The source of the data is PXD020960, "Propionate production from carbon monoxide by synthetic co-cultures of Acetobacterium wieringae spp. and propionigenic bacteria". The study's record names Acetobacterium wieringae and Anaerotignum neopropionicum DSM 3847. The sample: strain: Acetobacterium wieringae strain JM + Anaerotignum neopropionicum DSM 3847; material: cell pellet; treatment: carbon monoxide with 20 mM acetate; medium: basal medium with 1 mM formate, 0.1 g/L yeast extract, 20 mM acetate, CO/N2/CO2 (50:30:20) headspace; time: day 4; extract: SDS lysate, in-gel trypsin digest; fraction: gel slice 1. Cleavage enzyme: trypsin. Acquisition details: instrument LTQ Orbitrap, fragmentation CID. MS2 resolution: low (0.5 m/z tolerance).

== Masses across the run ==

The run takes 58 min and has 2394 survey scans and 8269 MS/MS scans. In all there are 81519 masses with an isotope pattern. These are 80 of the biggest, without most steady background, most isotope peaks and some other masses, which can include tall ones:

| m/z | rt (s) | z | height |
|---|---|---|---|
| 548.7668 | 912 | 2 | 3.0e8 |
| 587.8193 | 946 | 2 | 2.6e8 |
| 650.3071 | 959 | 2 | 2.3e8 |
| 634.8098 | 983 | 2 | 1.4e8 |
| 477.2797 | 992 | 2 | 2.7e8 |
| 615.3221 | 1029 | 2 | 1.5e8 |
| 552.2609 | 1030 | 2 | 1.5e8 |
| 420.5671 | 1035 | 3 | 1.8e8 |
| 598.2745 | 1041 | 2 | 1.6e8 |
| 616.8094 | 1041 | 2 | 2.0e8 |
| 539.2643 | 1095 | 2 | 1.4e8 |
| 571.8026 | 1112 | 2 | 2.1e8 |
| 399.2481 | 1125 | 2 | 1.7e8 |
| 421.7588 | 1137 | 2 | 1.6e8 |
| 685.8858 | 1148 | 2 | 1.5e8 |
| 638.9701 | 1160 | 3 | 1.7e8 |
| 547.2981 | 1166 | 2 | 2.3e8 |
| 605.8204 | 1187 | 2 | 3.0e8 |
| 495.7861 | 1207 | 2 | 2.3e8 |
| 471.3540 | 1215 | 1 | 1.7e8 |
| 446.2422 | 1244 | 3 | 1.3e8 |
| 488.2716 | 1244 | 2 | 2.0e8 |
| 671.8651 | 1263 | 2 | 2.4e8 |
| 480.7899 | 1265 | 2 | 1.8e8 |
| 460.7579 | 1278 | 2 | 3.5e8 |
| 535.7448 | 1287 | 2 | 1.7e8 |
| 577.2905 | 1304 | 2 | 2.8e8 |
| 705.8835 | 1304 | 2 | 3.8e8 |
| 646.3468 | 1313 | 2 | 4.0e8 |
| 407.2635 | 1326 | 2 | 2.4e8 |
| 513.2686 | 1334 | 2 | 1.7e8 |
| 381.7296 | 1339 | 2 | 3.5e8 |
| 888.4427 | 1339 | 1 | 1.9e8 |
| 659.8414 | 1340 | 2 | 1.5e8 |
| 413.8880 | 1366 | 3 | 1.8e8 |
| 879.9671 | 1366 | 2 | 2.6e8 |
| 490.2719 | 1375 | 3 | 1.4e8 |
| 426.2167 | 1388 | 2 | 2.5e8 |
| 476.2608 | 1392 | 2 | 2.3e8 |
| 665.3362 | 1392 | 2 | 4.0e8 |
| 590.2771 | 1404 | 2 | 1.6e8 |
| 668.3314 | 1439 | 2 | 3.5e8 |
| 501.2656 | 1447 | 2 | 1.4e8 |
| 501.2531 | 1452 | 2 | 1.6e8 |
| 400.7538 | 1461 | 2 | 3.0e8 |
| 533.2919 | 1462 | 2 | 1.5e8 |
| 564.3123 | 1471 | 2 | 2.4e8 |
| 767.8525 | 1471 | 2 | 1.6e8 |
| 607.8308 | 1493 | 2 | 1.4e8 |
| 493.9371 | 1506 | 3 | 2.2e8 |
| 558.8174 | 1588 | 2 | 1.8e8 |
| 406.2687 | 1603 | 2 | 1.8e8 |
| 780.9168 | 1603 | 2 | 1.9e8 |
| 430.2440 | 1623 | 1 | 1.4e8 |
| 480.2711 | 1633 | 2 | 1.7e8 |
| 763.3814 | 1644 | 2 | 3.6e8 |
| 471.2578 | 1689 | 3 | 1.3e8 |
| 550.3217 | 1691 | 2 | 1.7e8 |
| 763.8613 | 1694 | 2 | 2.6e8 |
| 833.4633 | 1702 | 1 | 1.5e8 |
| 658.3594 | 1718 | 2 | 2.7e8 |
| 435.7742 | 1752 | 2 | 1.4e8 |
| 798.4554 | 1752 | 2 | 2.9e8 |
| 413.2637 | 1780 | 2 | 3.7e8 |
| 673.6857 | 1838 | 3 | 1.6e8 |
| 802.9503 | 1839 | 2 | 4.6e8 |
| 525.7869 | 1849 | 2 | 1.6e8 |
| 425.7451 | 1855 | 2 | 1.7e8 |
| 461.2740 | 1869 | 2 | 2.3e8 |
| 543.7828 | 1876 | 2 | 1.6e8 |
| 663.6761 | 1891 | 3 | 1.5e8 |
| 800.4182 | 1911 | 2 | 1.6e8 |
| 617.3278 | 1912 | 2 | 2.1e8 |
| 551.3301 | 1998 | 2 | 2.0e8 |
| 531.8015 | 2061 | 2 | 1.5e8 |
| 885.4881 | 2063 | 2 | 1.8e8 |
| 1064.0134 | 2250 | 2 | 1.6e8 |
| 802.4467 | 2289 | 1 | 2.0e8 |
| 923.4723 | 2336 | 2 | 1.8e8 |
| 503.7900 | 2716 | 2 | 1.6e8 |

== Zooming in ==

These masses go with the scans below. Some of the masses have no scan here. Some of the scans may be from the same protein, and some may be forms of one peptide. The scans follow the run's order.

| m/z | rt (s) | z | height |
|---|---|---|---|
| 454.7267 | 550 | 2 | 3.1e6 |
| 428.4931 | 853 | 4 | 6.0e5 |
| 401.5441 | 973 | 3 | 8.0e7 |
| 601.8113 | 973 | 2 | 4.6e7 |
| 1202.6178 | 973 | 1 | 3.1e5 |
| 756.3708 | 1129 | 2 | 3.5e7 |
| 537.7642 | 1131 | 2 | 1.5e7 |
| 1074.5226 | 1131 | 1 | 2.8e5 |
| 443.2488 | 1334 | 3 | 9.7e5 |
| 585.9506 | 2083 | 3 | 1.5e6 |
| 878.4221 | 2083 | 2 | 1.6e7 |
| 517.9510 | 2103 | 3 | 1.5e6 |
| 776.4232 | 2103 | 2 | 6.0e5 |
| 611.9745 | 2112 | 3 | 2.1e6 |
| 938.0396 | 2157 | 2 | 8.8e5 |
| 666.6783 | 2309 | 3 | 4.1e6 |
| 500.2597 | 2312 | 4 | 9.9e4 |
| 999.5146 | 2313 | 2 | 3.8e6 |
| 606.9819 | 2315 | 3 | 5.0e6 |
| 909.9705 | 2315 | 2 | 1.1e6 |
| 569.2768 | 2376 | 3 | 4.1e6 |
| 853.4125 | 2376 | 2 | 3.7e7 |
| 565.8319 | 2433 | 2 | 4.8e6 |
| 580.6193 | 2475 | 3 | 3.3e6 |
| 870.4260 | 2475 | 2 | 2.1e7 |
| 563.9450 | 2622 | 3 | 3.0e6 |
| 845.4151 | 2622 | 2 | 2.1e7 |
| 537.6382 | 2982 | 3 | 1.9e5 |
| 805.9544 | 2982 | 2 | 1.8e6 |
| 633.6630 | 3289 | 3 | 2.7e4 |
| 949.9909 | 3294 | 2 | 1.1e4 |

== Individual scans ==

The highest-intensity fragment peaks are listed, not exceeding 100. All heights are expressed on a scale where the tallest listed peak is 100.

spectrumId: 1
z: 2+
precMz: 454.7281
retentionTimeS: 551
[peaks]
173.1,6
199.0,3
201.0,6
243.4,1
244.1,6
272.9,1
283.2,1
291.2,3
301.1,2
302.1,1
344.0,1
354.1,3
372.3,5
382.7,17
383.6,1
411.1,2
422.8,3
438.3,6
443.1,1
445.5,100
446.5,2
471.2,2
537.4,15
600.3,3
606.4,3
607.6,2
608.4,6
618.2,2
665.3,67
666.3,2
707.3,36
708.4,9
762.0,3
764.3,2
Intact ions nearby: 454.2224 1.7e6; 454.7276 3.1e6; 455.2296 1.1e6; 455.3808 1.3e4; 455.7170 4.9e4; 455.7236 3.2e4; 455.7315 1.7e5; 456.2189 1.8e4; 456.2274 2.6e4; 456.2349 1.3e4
Peaks accounted for:
291.2 y3
438.3 y4
537.4 y5
608.4 y6
665.3 y7
382.7 y8^2+
244.1 b3
372.3 b5
471.2 b6
618.2 b7
354.1 b5-H2O
600.3 b7-H2O
445.5 p-H2O^2+
666.3 y7 M+1
Leading candidate: SGVGAVM[Oxidation]GSK (high)
From: Aldehyde ferredoxin oxidoreductase family protein (FXB42_01365, A0A5D0WVH4)

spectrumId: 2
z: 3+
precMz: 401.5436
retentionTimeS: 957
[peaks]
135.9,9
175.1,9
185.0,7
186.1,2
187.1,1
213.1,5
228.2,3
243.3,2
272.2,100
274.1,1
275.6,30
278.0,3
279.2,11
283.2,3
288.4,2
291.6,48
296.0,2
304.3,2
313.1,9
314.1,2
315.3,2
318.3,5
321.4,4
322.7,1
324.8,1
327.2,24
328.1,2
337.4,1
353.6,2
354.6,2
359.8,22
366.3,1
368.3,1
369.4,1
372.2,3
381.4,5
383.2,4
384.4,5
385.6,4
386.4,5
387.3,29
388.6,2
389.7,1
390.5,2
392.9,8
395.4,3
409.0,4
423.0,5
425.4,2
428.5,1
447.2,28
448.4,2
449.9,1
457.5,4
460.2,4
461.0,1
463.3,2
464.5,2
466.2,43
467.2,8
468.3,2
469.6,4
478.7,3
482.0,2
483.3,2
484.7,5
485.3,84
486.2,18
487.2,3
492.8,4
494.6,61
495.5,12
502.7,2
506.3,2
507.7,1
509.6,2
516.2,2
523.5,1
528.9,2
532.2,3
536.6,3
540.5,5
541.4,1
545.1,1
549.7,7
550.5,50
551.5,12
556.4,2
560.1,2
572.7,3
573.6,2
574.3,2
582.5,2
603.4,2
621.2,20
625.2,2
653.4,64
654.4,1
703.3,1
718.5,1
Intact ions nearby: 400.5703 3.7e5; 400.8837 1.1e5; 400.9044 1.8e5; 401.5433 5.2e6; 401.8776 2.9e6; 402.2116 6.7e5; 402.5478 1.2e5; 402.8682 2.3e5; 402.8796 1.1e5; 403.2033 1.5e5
Peaks accounted for:
175.1 y1
272.2 y2
387.3 y3
550.5 y4
621.2 y5
359.8 y6^2+
372.2 b3
485.3 b4
291.6 b5^2+
653.4 b6
327.2 b6^2+
466.2 b8^2+
486.2 b4 M+1
551.5 y4 M+1
654.4 b6 M+1
Leading candidate: KQDLPAYDPR (high)
From: Aldehyde ferredoxin oxidoreductase family protein (FXB42_01365, A0A5D0WVH4)

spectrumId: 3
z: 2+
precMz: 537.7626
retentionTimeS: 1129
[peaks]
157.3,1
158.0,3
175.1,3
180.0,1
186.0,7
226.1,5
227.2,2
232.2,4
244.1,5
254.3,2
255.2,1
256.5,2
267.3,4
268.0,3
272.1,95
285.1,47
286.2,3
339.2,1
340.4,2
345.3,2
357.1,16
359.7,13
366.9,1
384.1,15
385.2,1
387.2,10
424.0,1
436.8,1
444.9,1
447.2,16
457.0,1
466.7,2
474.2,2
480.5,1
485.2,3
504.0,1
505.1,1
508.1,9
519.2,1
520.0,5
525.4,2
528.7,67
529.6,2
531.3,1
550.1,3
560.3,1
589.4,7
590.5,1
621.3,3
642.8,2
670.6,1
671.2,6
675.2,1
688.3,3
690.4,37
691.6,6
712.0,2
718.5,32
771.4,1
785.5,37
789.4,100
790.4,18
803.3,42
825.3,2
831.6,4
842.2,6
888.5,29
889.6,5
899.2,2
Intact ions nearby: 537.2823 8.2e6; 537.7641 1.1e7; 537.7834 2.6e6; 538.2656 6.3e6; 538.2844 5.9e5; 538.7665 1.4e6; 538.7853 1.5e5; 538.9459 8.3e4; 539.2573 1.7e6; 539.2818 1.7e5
Against scan 2, the neutral mass is about 128.10 Da lighter. The peaks in common include that scan's y1, y2, y3, y4, y5 and y6^2+. Shifted by that mass: scan 2's b3 to 244.1 (b2 here), b4 to 357.1 (b3 here).
Peaks accounted for:
175.1 y1
272.1 y2
387.2 y3
550.1 y4
621.3 y5
718.5 y6
359.7 y6^2+
244.1 b2
357.1 b3
688.3 b6
803.3 b7
158.0 y1-NH3
226.1 b2-H2O
508.1 b5-NH3
671.2 b6-NH3
528.7 p-H2O^2+
Leading candidate: QDLPAYDPR (high)
From: Aldehyde ferredoxin oxidoreductase family protein (FXB42_01365, A0A5D0WVH4)

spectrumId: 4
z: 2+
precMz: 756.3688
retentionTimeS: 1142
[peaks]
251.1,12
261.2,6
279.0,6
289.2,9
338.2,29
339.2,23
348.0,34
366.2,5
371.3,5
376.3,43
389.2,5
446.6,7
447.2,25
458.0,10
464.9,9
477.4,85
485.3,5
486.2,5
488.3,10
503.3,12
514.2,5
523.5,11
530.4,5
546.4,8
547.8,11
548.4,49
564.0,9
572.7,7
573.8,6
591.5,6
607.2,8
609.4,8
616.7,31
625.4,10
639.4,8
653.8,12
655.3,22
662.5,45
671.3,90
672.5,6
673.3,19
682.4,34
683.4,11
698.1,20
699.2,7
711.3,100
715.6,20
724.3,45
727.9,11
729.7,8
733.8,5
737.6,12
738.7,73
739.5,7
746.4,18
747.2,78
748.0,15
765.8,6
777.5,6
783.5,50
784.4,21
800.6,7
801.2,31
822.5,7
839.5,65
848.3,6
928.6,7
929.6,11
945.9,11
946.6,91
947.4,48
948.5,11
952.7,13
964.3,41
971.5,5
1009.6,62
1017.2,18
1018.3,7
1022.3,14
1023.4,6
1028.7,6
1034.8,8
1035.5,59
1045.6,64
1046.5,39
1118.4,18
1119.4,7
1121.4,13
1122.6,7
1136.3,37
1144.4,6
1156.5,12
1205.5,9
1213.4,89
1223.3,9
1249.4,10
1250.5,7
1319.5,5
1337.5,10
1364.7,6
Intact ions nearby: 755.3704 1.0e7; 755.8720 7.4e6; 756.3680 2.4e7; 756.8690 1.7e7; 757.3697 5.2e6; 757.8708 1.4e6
Peaks accounted for:
289.2 y2
376.3 y3
548.4 y5
711.3 y6
839.5 y7
952.7 y8
1009.6 y9
1156.5 y10
1213.4 y11
607.2 y11^2+
671.3 y12^2+
727.9 y13^2+
503.3 b5
673.3 b7
801.2 b8
964.3 b9
1035.5 b10
1136.3 b11
1337.5 b13
530.4 y5-H2O
822.5 y7-NH3
338.2 b4-H2O
485.3 b5-H2O
655.3 b7-H2O
1205.5 b12-H2O
1319.5 b13-H2O
747.2 p-H2O^2+
Leading candidate: GIQGM[Oxidation]GLQYATSNR (high)
From: Aldehyde ferredoxin oxidoreductase family protein (FXB42_01365, A0A5D0WVH4)

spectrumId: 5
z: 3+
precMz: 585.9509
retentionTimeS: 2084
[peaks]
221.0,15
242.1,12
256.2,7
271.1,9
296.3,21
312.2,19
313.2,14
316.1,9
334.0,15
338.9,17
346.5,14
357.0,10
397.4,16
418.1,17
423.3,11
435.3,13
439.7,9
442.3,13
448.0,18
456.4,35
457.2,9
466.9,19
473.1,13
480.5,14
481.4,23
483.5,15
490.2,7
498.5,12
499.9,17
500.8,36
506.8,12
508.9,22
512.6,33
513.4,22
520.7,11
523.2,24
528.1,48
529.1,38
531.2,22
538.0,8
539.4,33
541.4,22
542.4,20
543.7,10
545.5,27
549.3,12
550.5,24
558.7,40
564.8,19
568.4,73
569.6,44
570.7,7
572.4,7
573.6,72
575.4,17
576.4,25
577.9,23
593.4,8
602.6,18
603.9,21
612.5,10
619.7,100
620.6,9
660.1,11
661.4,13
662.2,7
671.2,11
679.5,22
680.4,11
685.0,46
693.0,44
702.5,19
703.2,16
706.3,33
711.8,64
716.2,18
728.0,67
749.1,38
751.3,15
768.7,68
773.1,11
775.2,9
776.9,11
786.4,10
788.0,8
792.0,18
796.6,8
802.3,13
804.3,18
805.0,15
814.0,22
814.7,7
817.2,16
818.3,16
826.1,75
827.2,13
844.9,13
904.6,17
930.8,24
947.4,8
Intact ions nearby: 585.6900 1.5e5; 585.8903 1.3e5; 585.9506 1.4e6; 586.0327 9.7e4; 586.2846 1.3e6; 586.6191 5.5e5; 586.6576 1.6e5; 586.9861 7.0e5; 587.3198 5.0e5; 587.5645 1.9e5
Peaks accounted for:
702.5 y6
930.8 y8
539.4 y9^2+
711.8 y12^2+
768.7 y13^2+
435.3 b4
550.5 b5
679.5 b6
528.1 b9^2+
749.1 b13^2+
796.6 b14-H2O^2+
680.4 b6 M+1
Leading candidate: GYITDEM[Oxidation]LDDDVILK (high)
From: Aldehyde ferredoxin oxidoreductase family protein (FXB42_01365, A0A5D0WVH4)

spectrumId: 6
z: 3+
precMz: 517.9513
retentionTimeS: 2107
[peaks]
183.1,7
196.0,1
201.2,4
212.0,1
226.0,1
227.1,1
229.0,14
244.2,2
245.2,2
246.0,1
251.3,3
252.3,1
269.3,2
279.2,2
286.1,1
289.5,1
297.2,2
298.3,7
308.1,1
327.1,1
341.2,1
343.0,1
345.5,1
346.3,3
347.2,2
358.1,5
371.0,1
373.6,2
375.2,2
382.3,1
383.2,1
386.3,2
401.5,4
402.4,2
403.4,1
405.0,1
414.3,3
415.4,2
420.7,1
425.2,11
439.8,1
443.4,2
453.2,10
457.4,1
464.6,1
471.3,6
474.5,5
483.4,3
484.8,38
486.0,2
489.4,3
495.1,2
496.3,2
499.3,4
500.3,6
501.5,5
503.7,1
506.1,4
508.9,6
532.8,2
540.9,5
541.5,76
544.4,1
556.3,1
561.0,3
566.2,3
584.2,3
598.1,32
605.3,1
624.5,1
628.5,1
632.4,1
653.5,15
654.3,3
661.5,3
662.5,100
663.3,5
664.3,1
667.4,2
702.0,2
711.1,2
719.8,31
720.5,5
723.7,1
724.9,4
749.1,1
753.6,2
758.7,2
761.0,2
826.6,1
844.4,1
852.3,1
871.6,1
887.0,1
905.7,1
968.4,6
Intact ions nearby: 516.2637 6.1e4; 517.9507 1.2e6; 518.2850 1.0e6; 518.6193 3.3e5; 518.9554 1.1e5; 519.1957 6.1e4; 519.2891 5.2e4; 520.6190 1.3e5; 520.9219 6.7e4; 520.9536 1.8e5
Peaks accounted for:
968.4 y7
484.8 y7^2+
541.5 y8^2+
598.1 y9^2+
662.5 y10^2+
719.8 y11^2+
229.0 b2
358.1 b3
471.3 b4
584.2 b5
653.5 y10-H2O^2+
453.2 b4-H2O
566.2 b5-H2O
Leading candidate: LDELLPLYYKER (high)
From: Aldehyde ferredoxin oxidoreductase family protein (FXB42_01365, A0A5D0WVH4)

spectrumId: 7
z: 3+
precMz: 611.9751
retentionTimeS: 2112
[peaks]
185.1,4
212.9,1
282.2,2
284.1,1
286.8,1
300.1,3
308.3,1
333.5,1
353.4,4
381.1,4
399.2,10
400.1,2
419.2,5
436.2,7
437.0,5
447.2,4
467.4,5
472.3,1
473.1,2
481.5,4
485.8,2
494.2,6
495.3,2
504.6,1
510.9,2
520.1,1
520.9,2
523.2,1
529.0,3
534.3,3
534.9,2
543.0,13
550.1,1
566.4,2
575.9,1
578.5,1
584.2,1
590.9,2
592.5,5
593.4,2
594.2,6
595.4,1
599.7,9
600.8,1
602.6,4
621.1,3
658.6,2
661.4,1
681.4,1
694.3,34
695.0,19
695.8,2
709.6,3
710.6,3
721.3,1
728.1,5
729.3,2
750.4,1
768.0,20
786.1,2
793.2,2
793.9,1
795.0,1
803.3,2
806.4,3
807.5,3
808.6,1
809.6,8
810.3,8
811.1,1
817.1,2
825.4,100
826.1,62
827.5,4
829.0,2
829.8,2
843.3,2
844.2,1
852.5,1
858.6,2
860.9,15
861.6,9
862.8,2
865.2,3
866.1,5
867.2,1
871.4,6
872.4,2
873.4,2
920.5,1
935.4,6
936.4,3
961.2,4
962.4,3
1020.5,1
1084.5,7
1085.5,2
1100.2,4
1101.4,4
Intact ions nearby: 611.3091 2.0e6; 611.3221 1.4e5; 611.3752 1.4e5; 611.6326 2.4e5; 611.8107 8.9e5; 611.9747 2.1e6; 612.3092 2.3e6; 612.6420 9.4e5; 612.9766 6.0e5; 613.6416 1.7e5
Peaks accounted for:
494.2 y8^2+
1084.5 y9
543.0 y9^2+
592.5 y10^2+
694.3 y12^2+
768.0 y13^2+
825.4 y14^2+
860.9 y15^2+
185.1 b2
300.1 b3
447.2 b4
594.2 b5
595.4 b5 M+1
1085.5 y9 M+1
Leading candidate: LADFFGVPEYSM[Oxidation]SVKK (high)
From: Aldehyde ferredoxin oxidoreductase family protein (FXB42_01365, A0A5D0WVH4)

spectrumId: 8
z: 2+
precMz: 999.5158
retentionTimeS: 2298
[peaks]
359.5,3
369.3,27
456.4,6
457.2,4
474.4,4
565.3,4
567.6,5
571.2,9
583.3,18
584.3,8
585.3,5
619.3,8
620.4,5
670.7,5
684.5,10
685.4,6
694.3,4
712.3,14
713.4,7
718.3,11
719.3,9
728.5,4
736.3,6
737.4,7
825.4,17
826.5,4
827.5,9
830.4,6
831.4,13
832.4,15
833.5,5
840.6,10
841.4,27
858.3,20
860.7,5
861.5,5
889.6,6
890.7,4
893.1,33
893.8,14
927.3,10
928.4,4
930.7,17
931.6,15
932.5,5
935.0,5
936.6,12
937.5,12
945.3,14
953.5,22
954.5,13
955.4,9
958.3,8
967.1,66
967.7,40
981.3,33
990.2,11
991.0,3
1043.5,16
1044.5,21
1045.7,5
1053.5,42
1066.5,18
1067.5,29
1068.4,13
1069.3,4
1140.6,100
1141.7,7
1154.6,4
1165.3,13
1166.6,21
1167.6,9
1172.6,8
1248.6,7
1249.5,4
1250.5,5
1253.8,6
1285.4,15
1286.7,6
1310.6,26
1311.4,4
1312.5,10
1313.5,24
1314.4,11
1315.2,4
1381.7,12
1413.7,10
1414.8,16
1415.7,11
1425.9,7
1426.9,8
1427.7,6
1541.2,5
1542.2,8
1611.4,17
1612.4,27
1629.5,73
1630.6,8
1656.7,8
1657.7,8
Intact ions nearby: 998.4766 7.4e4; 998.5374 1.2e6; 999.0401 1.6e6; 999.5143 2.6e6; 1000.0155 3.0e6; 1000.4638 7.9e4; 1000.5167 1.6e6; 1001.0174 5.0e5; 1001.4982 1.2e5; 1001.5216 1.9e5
Peaks accounted for:
369.3 y3
583.3 y5
827.5 y7
1053.5 y9
1140.6 y10
1253.8 y11
1310.6 y12
1381.7 y13
858.3 b8
945.3 b9
565.3 y5-H2O
728.5 b7-NH3
840.6 b8-H2O
841.4 b8-NH3
1154.6 b11-NH3
830.4 a8
584.3 y5 M+1
1141.7 y10 M+1
Leading candidate: LFNLEAGISPEEDTLPPR (fairly high)
From: Aldehyde ferredoxin oxidoreductase family protein (FXB42_01365, A0A5D0WVH4)

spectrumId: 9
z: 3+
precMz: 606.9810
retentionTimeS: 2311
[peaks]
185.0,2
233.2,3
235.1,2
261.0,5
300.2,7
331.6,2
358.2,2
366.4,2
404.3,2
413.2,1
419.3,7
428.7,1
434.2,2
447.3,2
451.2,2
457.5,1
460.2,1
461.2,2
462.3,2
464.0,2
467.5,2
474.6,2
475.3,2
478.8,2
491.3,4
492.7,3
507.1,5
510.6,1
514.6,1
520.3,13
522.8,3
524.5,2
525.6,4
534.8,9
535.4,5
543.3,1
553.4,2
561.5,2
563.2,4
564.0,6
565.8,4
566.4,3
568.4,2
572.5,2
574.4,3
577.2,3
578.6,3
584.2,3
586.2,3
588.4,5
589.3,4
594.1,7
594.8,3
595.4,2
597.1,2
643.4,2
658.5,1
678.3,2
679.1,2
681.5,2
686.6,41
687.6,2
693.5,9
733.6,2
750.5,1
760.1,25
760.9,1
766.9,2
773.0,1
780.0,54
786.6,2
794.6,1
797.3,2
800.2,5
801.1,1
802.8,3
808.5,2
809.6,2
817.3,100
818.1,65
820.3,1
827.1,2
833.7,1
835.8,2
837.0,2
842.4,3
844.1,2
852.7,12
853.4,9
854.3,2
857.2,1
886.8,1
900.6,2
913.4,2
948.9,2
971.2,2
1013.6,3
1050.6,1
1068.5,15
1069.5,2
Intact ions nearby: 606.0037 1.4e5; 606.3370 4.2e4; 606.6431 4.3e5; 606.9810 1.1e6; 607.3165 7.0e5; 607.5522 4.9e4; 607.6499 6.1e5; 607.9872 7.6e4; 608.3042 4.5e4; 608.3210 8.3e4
Peaks accounted for:
461.2 y4
842.4 y7
1068.5 y9
534.8 y9^2+
584.2 y10^2+
686.6 y12^2+
760.1 y13^2+
817.3 y14^2+
852.7 y15^2+
185.0 b2
300.2 b3
574.4 y5-H2O
1069.5 y9 M+1
Leading candidate: LADFFGVPEYSMSVKK as its M+1 isotope (high)
From: Aldehyde ferredoxin oxidoreductase family protein (FXB42_01365, A0A5D0WVH4)

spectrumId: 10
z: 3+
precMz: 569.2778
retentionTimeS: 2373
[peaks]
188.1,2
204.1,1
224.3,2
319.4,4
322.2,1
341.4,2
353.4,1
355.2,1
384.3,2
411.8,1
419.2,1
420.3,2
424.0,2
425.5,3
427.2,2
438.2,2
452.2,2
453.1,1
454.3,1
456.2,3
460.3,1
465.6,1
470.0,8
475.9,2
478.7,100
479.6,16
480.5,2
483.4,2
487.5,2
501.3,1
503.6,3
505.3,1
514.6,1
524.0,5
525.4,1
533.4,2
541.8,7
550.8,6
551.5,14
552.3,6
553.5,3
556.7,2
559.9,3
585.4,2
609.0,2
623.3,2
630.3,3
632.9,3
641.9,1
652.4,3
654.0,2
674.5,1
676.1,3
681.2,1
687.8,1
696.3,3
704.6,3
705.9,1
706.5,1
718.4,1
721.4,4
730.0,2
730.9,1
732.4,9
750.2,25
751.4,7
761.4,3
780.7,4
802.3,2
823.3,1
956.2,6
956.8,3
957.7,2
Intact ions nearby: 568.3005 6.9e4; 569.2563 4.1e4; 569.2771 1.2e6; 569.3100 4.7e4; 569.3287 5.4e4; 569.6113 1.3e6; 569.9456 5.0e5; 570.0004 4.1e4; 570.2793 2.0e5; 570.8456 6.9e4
Compared with scan 7, this peptide measures about 128.09 Da lighter. Shifted by that mass, divided by the ion's charge: scan 7's y9^2+ to 478.7 (y8^2+ here), y12^2+ to 630.3 (y11^2+ here), y14^2+ to 761.4 (y13^2+ here).
Peaks accounted for:
478.7 y8^2+
556.7 y10^2+
630.3 y11^2+
761.4 y13^2+
750.2 b7
732.4 b7-H2O
470.0 y8-H2O^2+ or y8-NH3^2+
Leading candidate: LADFFGVPEYSM[Oxidation]SVK (fairly high)
From: Aldehyde ferredoxin oxidoreductase family protein (FXB42_01365, A0A5D0WVH4)

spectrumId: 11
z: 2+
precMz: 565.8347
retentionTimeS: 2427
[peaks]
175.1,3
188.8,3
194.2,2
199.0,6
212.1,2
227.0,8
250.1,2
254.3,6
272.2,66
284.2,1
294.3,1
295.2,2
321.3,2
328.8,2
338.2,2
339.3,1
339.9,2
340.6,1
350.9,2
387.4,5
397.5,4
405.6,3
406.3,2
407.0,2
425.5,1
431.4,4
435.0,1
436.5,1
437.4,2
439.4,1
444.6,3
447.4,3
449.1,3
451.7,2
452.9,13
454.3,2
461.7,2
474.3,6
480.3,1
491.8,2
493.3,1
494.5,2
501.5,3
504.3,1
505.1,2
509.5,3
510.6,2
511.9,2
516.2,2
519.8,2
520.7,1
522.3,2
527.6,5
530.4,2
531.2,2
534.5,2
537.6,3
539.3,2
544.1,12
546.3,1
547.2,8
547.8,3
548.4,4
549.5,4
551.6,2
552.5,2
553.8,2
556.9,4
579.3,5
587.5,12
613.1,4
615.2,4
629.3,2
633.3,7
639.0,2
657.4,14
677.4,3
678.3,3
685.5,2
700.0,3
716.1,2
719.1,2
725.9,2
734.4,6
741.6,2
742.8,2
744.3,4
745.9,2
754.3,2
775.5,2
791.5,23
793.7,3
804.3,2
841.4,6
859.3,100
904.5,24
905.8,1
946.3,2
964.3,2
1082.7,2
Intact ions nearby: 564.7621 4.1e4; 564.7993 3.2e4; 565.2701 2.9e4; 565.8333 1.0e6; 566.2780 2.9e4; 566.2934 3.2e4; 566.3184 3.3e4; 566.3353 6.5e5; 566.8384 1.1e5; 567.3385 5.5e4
Peaks accounted for:
175.1 y1
272.2 y2
474.3 y4
587.5 y5
734.4 y6
791.5 y7
904.5 y8
452.9 y8^2+
227.0 b2
397.5 b4
657.4 b6
859.3 b8
254.3 y2-H2O
Leading candidate: ILLGFISDPR (high)
From: Exopolyphosphatase (LNN31_10490, A0ABY6H9Q2)

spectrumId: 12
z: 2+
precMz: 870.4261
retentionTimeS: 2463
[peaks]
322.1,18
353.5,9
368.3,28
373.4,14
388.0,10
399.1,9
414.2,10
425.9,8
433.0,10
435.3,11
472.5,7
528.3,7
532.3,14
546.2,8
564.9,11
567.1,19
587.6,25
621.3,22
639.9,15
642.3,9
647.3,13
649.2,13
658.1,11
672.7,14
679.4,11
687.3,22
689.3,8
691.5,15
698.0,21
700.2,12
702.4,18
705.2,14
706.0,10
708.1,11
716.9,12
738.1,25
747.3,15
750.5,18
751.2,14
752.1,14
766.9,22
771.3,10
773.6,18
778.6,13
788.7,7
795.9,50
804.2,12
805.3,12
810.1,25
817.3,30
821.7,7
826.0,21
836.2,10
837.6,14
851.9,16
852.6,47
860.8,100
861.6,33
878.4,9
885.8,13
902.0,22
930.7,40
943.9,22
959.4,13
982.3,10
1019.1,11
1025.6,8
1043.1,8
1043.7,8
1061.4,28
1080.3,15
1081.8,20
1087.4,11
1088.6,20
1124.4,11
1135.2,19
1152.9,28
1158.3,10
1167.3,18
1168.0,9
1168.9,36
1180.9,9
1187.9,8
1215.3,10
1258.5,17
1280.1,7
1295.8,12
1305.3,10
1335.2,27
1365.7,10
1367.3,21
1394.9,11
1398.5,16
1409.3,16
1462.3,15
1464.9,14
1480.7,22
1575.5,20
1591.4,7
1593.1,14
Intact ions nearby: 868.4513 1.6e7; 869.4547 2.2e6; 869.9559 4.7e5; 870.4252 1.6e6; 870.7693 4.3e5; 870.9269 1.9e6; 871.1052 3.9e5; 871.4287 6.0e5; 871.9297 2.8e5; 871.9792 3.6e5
Peaks accounted for:
702.4 y6
817.3 y7
930.7 y8
1061.4 y9
1305.3 y11
810.1 b7
1367.3 b12
1480.7 b13
Leading candidate: GYITDEMLDDDVILK (high)
From: Aldehyde ferredoxin oxidoreductase family protein (FXB42_01365, A0A5D0WVH4)

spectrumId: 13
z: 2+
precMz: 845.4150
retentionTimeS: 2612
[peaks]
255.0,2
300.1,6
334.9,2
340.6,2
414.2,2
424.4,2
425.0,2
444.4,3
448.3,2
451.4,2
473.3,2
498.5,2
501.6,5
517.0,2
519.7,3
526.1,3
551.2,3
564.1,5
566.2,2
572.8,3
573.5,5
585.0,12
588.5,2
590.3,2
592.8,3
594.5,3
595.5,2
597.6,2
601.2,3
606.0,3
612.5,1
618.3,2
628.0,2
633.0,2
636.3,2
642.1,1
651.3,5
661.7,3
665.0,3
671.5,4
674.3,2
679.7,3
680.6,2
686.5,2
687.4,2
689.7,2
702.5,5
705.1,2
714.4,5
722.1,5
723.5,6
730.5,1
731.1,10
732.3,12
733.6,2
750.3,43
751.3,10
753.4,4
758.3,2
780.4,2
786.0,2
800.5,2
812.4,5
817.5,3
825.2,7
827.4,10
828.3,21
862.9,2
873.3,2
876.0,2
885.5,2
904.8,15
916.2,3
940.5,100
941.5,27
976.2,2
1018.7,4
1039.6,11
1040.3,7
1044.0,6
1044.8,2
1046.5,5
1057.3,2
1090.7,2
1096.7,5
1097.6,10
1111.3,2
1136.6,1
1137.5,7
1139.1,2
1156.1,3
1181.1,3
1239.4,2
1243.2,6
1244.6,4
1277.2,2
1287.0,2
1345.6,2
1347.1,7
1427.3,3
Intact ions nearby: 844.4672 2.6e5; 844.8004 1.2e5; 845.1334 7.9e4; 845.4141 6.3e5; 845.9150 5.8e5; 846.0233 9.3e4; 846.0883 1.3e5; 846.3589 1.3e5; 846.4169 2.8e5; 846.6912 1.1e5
Relative to scan 7, the neutral mass is about 144.09 Da lighter. Shared peaks include scan 7's b3 and b5. Moved by the same mass, divided by the ion's charge: that scan's y9 to 940.5 (y8 here), y14^2+ to 753.4 (y13^2+ here).
Peaks accounted for:
551.2 y5
714.4 y6
940.5 y8
1039.6 y9
1096.7 y10
753.4 y13^2+
300.1 b3
594.5 b5
651.3 b6
750.3 b7
732.3 b7-H2O
751.3 b7 M+1
941.5 y8 M+1
Leading candidate: LADFFGVPEYSMSVK (high)
From: Aldehyde ferredoxin oxidoreductase family protein (FXB42_01365, A0A5D0WVH4)

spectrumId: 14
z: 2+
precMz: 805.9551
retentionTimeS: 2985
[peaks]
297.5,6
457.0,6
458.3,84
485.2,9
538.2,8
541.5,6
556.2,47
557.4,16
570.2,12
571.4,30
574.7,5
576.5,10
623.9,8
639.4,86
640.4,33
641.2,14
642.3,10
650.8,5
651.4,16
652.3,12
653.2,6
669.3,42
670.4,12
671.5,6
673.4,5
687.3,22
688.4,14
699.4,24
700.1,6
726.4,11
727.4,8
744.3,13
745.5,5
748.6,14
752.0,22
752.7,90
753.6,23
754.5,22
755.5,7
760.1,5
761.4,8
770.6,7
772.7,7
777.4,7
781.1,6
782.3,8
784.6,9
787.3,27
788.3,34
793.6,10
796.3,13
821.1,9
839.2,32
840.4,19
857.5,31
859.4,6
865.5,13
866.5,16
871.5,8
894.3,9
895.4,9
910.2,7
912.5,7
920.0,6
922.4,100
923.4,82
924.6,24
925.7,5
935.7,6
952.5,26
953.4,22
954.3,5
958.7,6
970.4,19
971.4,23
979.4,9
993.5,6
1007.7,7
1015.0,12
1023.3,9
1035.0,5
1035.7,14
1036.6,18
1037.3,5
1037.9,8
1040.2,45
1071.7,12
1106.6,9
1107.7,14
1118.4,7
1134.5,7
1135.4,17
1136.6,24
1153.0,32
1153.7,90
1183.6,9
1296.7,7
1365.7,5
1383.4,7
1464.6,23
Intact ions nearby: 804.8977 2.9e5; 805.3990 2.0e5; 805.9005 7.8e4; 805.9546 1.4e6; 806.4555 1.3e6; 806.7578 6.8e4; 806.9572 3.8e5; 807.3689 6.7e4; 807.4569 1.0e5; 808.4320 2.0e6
Peaks accounted for:
458.3 y4
571.4 y5
699.4 y6
1183.6 y10
1296.7 y11
912.5 b8
1153.7 b10
1464.6 b13
1036.6 y9-H2O
669.3 b6-NH3
782.3 b7-NH3
1136.6 b10-NH3
670.4 b6-NH3 M+1
Leading candidate: NLSIEEILQLPDVK (high)
From: Exopolyphosphatase (LNN31_10490, A0ABY6H9Q2)

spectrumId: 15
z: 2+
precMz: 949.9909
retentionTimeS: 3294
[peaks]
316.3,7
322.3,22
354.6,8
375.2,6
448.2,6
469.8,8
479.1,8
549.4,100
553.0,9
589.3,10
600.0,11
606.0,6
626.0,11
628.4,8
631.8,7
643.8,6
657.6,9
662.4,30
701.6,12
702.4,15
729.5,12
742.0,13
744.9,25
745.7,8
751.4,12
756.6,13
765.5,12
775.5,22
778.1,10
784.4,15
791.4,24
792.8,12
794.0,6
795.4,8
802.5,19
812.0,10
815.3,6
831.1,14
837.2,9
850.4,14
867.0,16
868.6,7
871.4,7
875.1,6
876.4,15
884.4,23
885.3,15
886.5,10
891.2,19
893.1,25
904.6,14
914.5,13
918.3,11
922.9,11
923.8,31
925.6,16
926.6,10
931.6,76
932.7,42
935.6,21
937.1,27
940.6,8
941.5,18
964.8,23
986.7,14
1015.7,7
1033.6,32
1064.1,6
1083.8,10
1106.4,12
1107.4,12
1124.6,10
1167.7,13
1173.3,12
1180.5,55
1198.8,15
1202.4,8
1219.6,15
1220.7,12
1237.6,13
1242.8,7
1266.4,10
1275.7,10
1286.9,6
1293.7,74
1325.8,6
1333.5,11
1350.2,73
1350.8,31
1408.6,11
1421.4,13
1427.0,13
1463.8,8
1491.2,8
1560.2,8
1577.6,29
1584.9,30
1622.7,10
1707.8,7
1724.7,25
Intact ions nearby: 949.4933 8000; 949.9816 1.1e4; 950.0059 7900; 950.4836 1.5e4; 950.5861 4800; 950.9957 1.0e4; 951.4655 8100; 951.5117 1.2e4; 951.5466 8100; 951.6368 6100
Peaks accounted for:
322.3 y2
549.4 y4
662.4 y5
775.5 y6
904.6 y7
1033.6 y8
1180.5 y9
1293.7 y10
1584.9 y12
1124.6 b9
1237.6 b10
1350.8 b11
1577.6 b13
1724.7 b14
886.5 y7-H2O
1015.7 y8-H2O
1275.7 y10-H2O
589.3 b5-NH3
702.4 b6-NH3
1106.4 b9-H2O
1107.4 b9-NH3
1219.6 b10-H2O
1707.8 b14-NH3
1220.7 b10-H2O M+1
Leading candidate: ISNYQLM[Oxidation]EELINLFR (high)
From: Exopolyphosphatase (LNN31_10490, A0ABY6H9Q2)

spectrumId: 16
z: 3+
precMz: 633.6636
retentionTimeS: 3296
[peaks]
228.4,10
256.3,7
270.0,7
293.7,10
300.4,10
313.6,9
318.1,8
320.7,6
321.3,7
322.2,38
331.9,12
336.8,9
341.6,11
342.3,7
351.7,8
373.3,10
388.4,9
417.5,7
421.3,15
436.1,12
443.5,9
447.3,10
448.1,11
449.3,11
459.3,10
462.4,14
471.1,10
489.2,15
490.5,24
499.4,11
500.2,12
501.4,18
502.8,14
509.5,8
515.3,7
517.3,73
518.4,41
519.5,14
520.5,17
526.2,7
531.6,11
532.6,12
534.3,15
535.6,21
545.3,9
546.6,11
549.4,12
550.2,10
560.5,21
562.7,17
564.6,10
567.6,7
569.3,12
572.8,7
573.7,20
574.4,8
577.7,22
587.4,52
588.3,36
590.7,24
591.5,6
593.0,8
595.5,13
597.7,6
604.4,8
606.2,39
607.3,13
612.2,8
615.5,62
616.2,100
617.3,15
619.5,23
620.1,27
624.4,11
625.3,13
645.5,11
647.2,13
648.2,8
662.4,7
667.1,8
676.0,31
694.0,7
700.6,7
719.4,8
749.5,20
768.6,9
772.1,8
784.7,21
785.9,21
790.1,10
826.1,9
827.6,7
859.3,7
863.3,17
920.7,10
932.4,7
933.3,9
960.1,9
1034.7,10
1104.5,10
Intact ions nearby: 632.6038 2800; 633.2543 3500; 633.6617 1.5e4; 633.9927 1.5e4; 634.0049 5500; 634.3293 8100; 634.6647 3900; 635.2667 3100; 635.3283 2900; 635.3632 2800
Same neutral mass as scan 15, at another charge and at about the same time. The peaks in common include that scan's y2, y4 and y5.
Peaks accounted for:
322.2 y2
549.4 y4
662.4 y5
517.3 y8^2+
590.7 y9^2+
606.2 b5
719.4 b6
562.7 b9^2+
619.5 b10^2+
676.0 b11^2+
667.1 b11-H2O^2+
607.3 b5 M+1
Leading candidate: ISNYQLM[Oxidation]EELINLFR (high)
From: Exopolyphosphatase (LNN31_10490, A0ABY6H9Q2)

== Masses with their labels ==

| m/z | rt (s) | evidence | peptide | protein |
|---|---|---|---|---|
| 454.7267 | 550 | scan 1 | SGVGAVM[Oxidation]GSK | Aldehyde ferredoxin oxidoreductase family protein (A0A5D0WVH4) |
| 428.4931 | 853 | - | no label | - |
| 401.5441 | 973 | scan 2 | KQDLPAYDPR | Aldehyde ferredoxin oxidoreductase family protein (A0A5D0WVH4) |
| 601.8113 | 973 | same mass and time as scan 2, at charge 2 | KQDLPAYDPR | Aldehyde ferredoxin oxidoreductase family protein (A0A5D0WVH4) |
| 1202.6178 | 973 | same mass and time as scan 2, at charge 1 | KQDLPAYDPR | Aldehyde ferredoxin oxidoreductase family protein (A0A5D0WVH4) |
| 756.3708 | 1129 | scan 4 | GIQGM[Oxidation]GLQYATSNR | Aldehyde ferredoxin oxidoreductase family protein (A0A5D0WVH4) |
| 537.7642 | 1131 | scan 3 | QDLPAYDPR | Aldehyde ferredoxin oxidoreductase family protein (A0A5D0WVH4) |
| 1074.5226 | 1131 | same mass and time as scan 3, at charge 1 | QDLPAYDPR | Aldehyde ferredoxin oxidoreductase family protein (A0A5D0WVH4) |
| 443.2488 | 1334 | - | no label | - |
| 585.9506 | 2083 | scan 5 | GYITDEM[Oxidation]LDDDVILK | Aldehyde ferredoxin oxidoreductase family protein (A0A5D0WVH4) |
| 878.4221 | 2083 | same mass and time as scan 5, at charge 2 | GYITDEM[Oxidation]LDDDVILK | Aldehyde ferredoxin oxidoreductase family protein (A0A5D0WVH4) |
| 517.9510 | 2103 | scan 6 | LDELLPLYYKER | Aldehyde ferredoxin oxidoreductase family protein (A0A5D0WVH4) |
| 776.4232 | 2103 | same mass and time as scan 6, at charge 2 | LDELLPLYYKER | Aldehyde ferredoxin oxidoreductase family protein (A0A5D0WVH4) |
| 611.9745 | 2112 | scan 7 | LADFFGVPEYSM[Oxidation]SVKK | Aldehyde ferredoxin oxidoreductase family protein (A0A5D0WVH4) |
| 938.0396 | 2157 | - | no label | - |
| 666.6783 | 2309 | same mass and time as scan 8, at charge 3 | LFNLEAGISPEEDTLPPR | Aldehyde ferredoxin oxidoreductase family protein (A0A5D0WVH4) |
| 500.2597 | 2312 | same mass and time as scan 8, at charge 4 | LFNLEAGISPEEDTLPPR | Aldehyde ferredoxin oxidoreductase family protein (A0A5D0WVH4) |
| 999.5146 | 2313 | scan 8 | LFNLEAGISPEEDTLPPR | Aldehyde ferredoxin oxidoreductase family protein (A0A5D0WVH4) |
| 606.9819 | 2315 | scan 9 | LADFFGVPEYSMSVKK as its M+1 isotope | Aldehyde ferredoxin oxidoreductase family protein (A0A5D0WVH4) |
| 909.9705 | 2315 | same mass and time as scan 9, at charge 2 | LADFFGVPEYSMSVKK as its M+1 isotope | Aldehyde ferredoxin oxidoreductase family protein (A0A5D0WVH4) |
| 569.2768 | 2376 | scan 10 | LADFFGVPEYSM[Oxidation]SVK | Aldehyde ferredoxin oxidoreductase family protein (A0A5D0WVH4) |
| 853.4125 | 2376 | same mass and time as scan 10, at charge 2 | LADFFGVPEYSM[Oxidation]SVK | Aldehyde ferredoxin oxidoreductase family protein (A0A5D0WVH4) |
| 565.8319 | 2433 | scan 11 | ILLGFISDPR | Exopolyphosphatase (A0ABY6H9Q2) |
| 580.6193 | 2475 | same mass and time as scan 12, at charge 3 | GYITDEMLDDDVILK | Aldehyde ferredoxin oxidoreductase family protein (A0A5D0WVH4) |
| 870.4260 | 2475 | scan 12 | GYITDEMLDDDVILK | Aldehyde ferredoxin oxidoreductase family protein (A0A5D0WVH4) |
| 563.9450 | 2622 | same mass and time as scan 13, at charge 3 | LADFFGVPEYSMSVK | Aldehyde ferredoxin oxidoreductase family protein (A0A5D0WVH4) |
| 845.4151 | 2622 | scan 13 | LADFFGVPEYSMSVK | Aldehyde ferredoxin oxidoreductase family protein (A0A5D0WVH4) |
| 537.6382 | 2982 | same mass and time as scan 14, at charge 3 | NLSIEEILQLPDVK | Exopolyphosphatase (A0ABY6H9Q2) |
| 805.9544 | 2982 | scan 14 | NLSIEEILQLPDVK | Exopolyphosphatase (A0ABY6H9Q2) |
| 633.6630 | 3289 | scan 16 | ISNYQLM[Oxidation]EELINLFR | Exopolyphosphatase (A0ABY6H9Q2) |
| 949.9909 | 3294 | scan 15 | ISNYQLM[Oxidation]EELINLFR | Exopolyphosphatase (A0ABY6H9Q2) |

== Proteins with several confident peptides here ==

- Scans 1, 2, 3, 4, 5, 6, 7, 8, 9, 10, 12 and 13: 9 peptides of Aldehyde ferredoxin oxidoreductase family protein (FXB42_01365, A0A5D0WVH4). These scans cover residues 185-194, 360-374, 405-443, 534-551 and 569-580 of its 599 residues.
- Scans 11, 14, 15 and 16: 3 peptides of Exopolyphosphatase (LNN31_10490, A0ABY6H9Q2). These scans cover residues 131-140 and 151-179 of its 303 residues.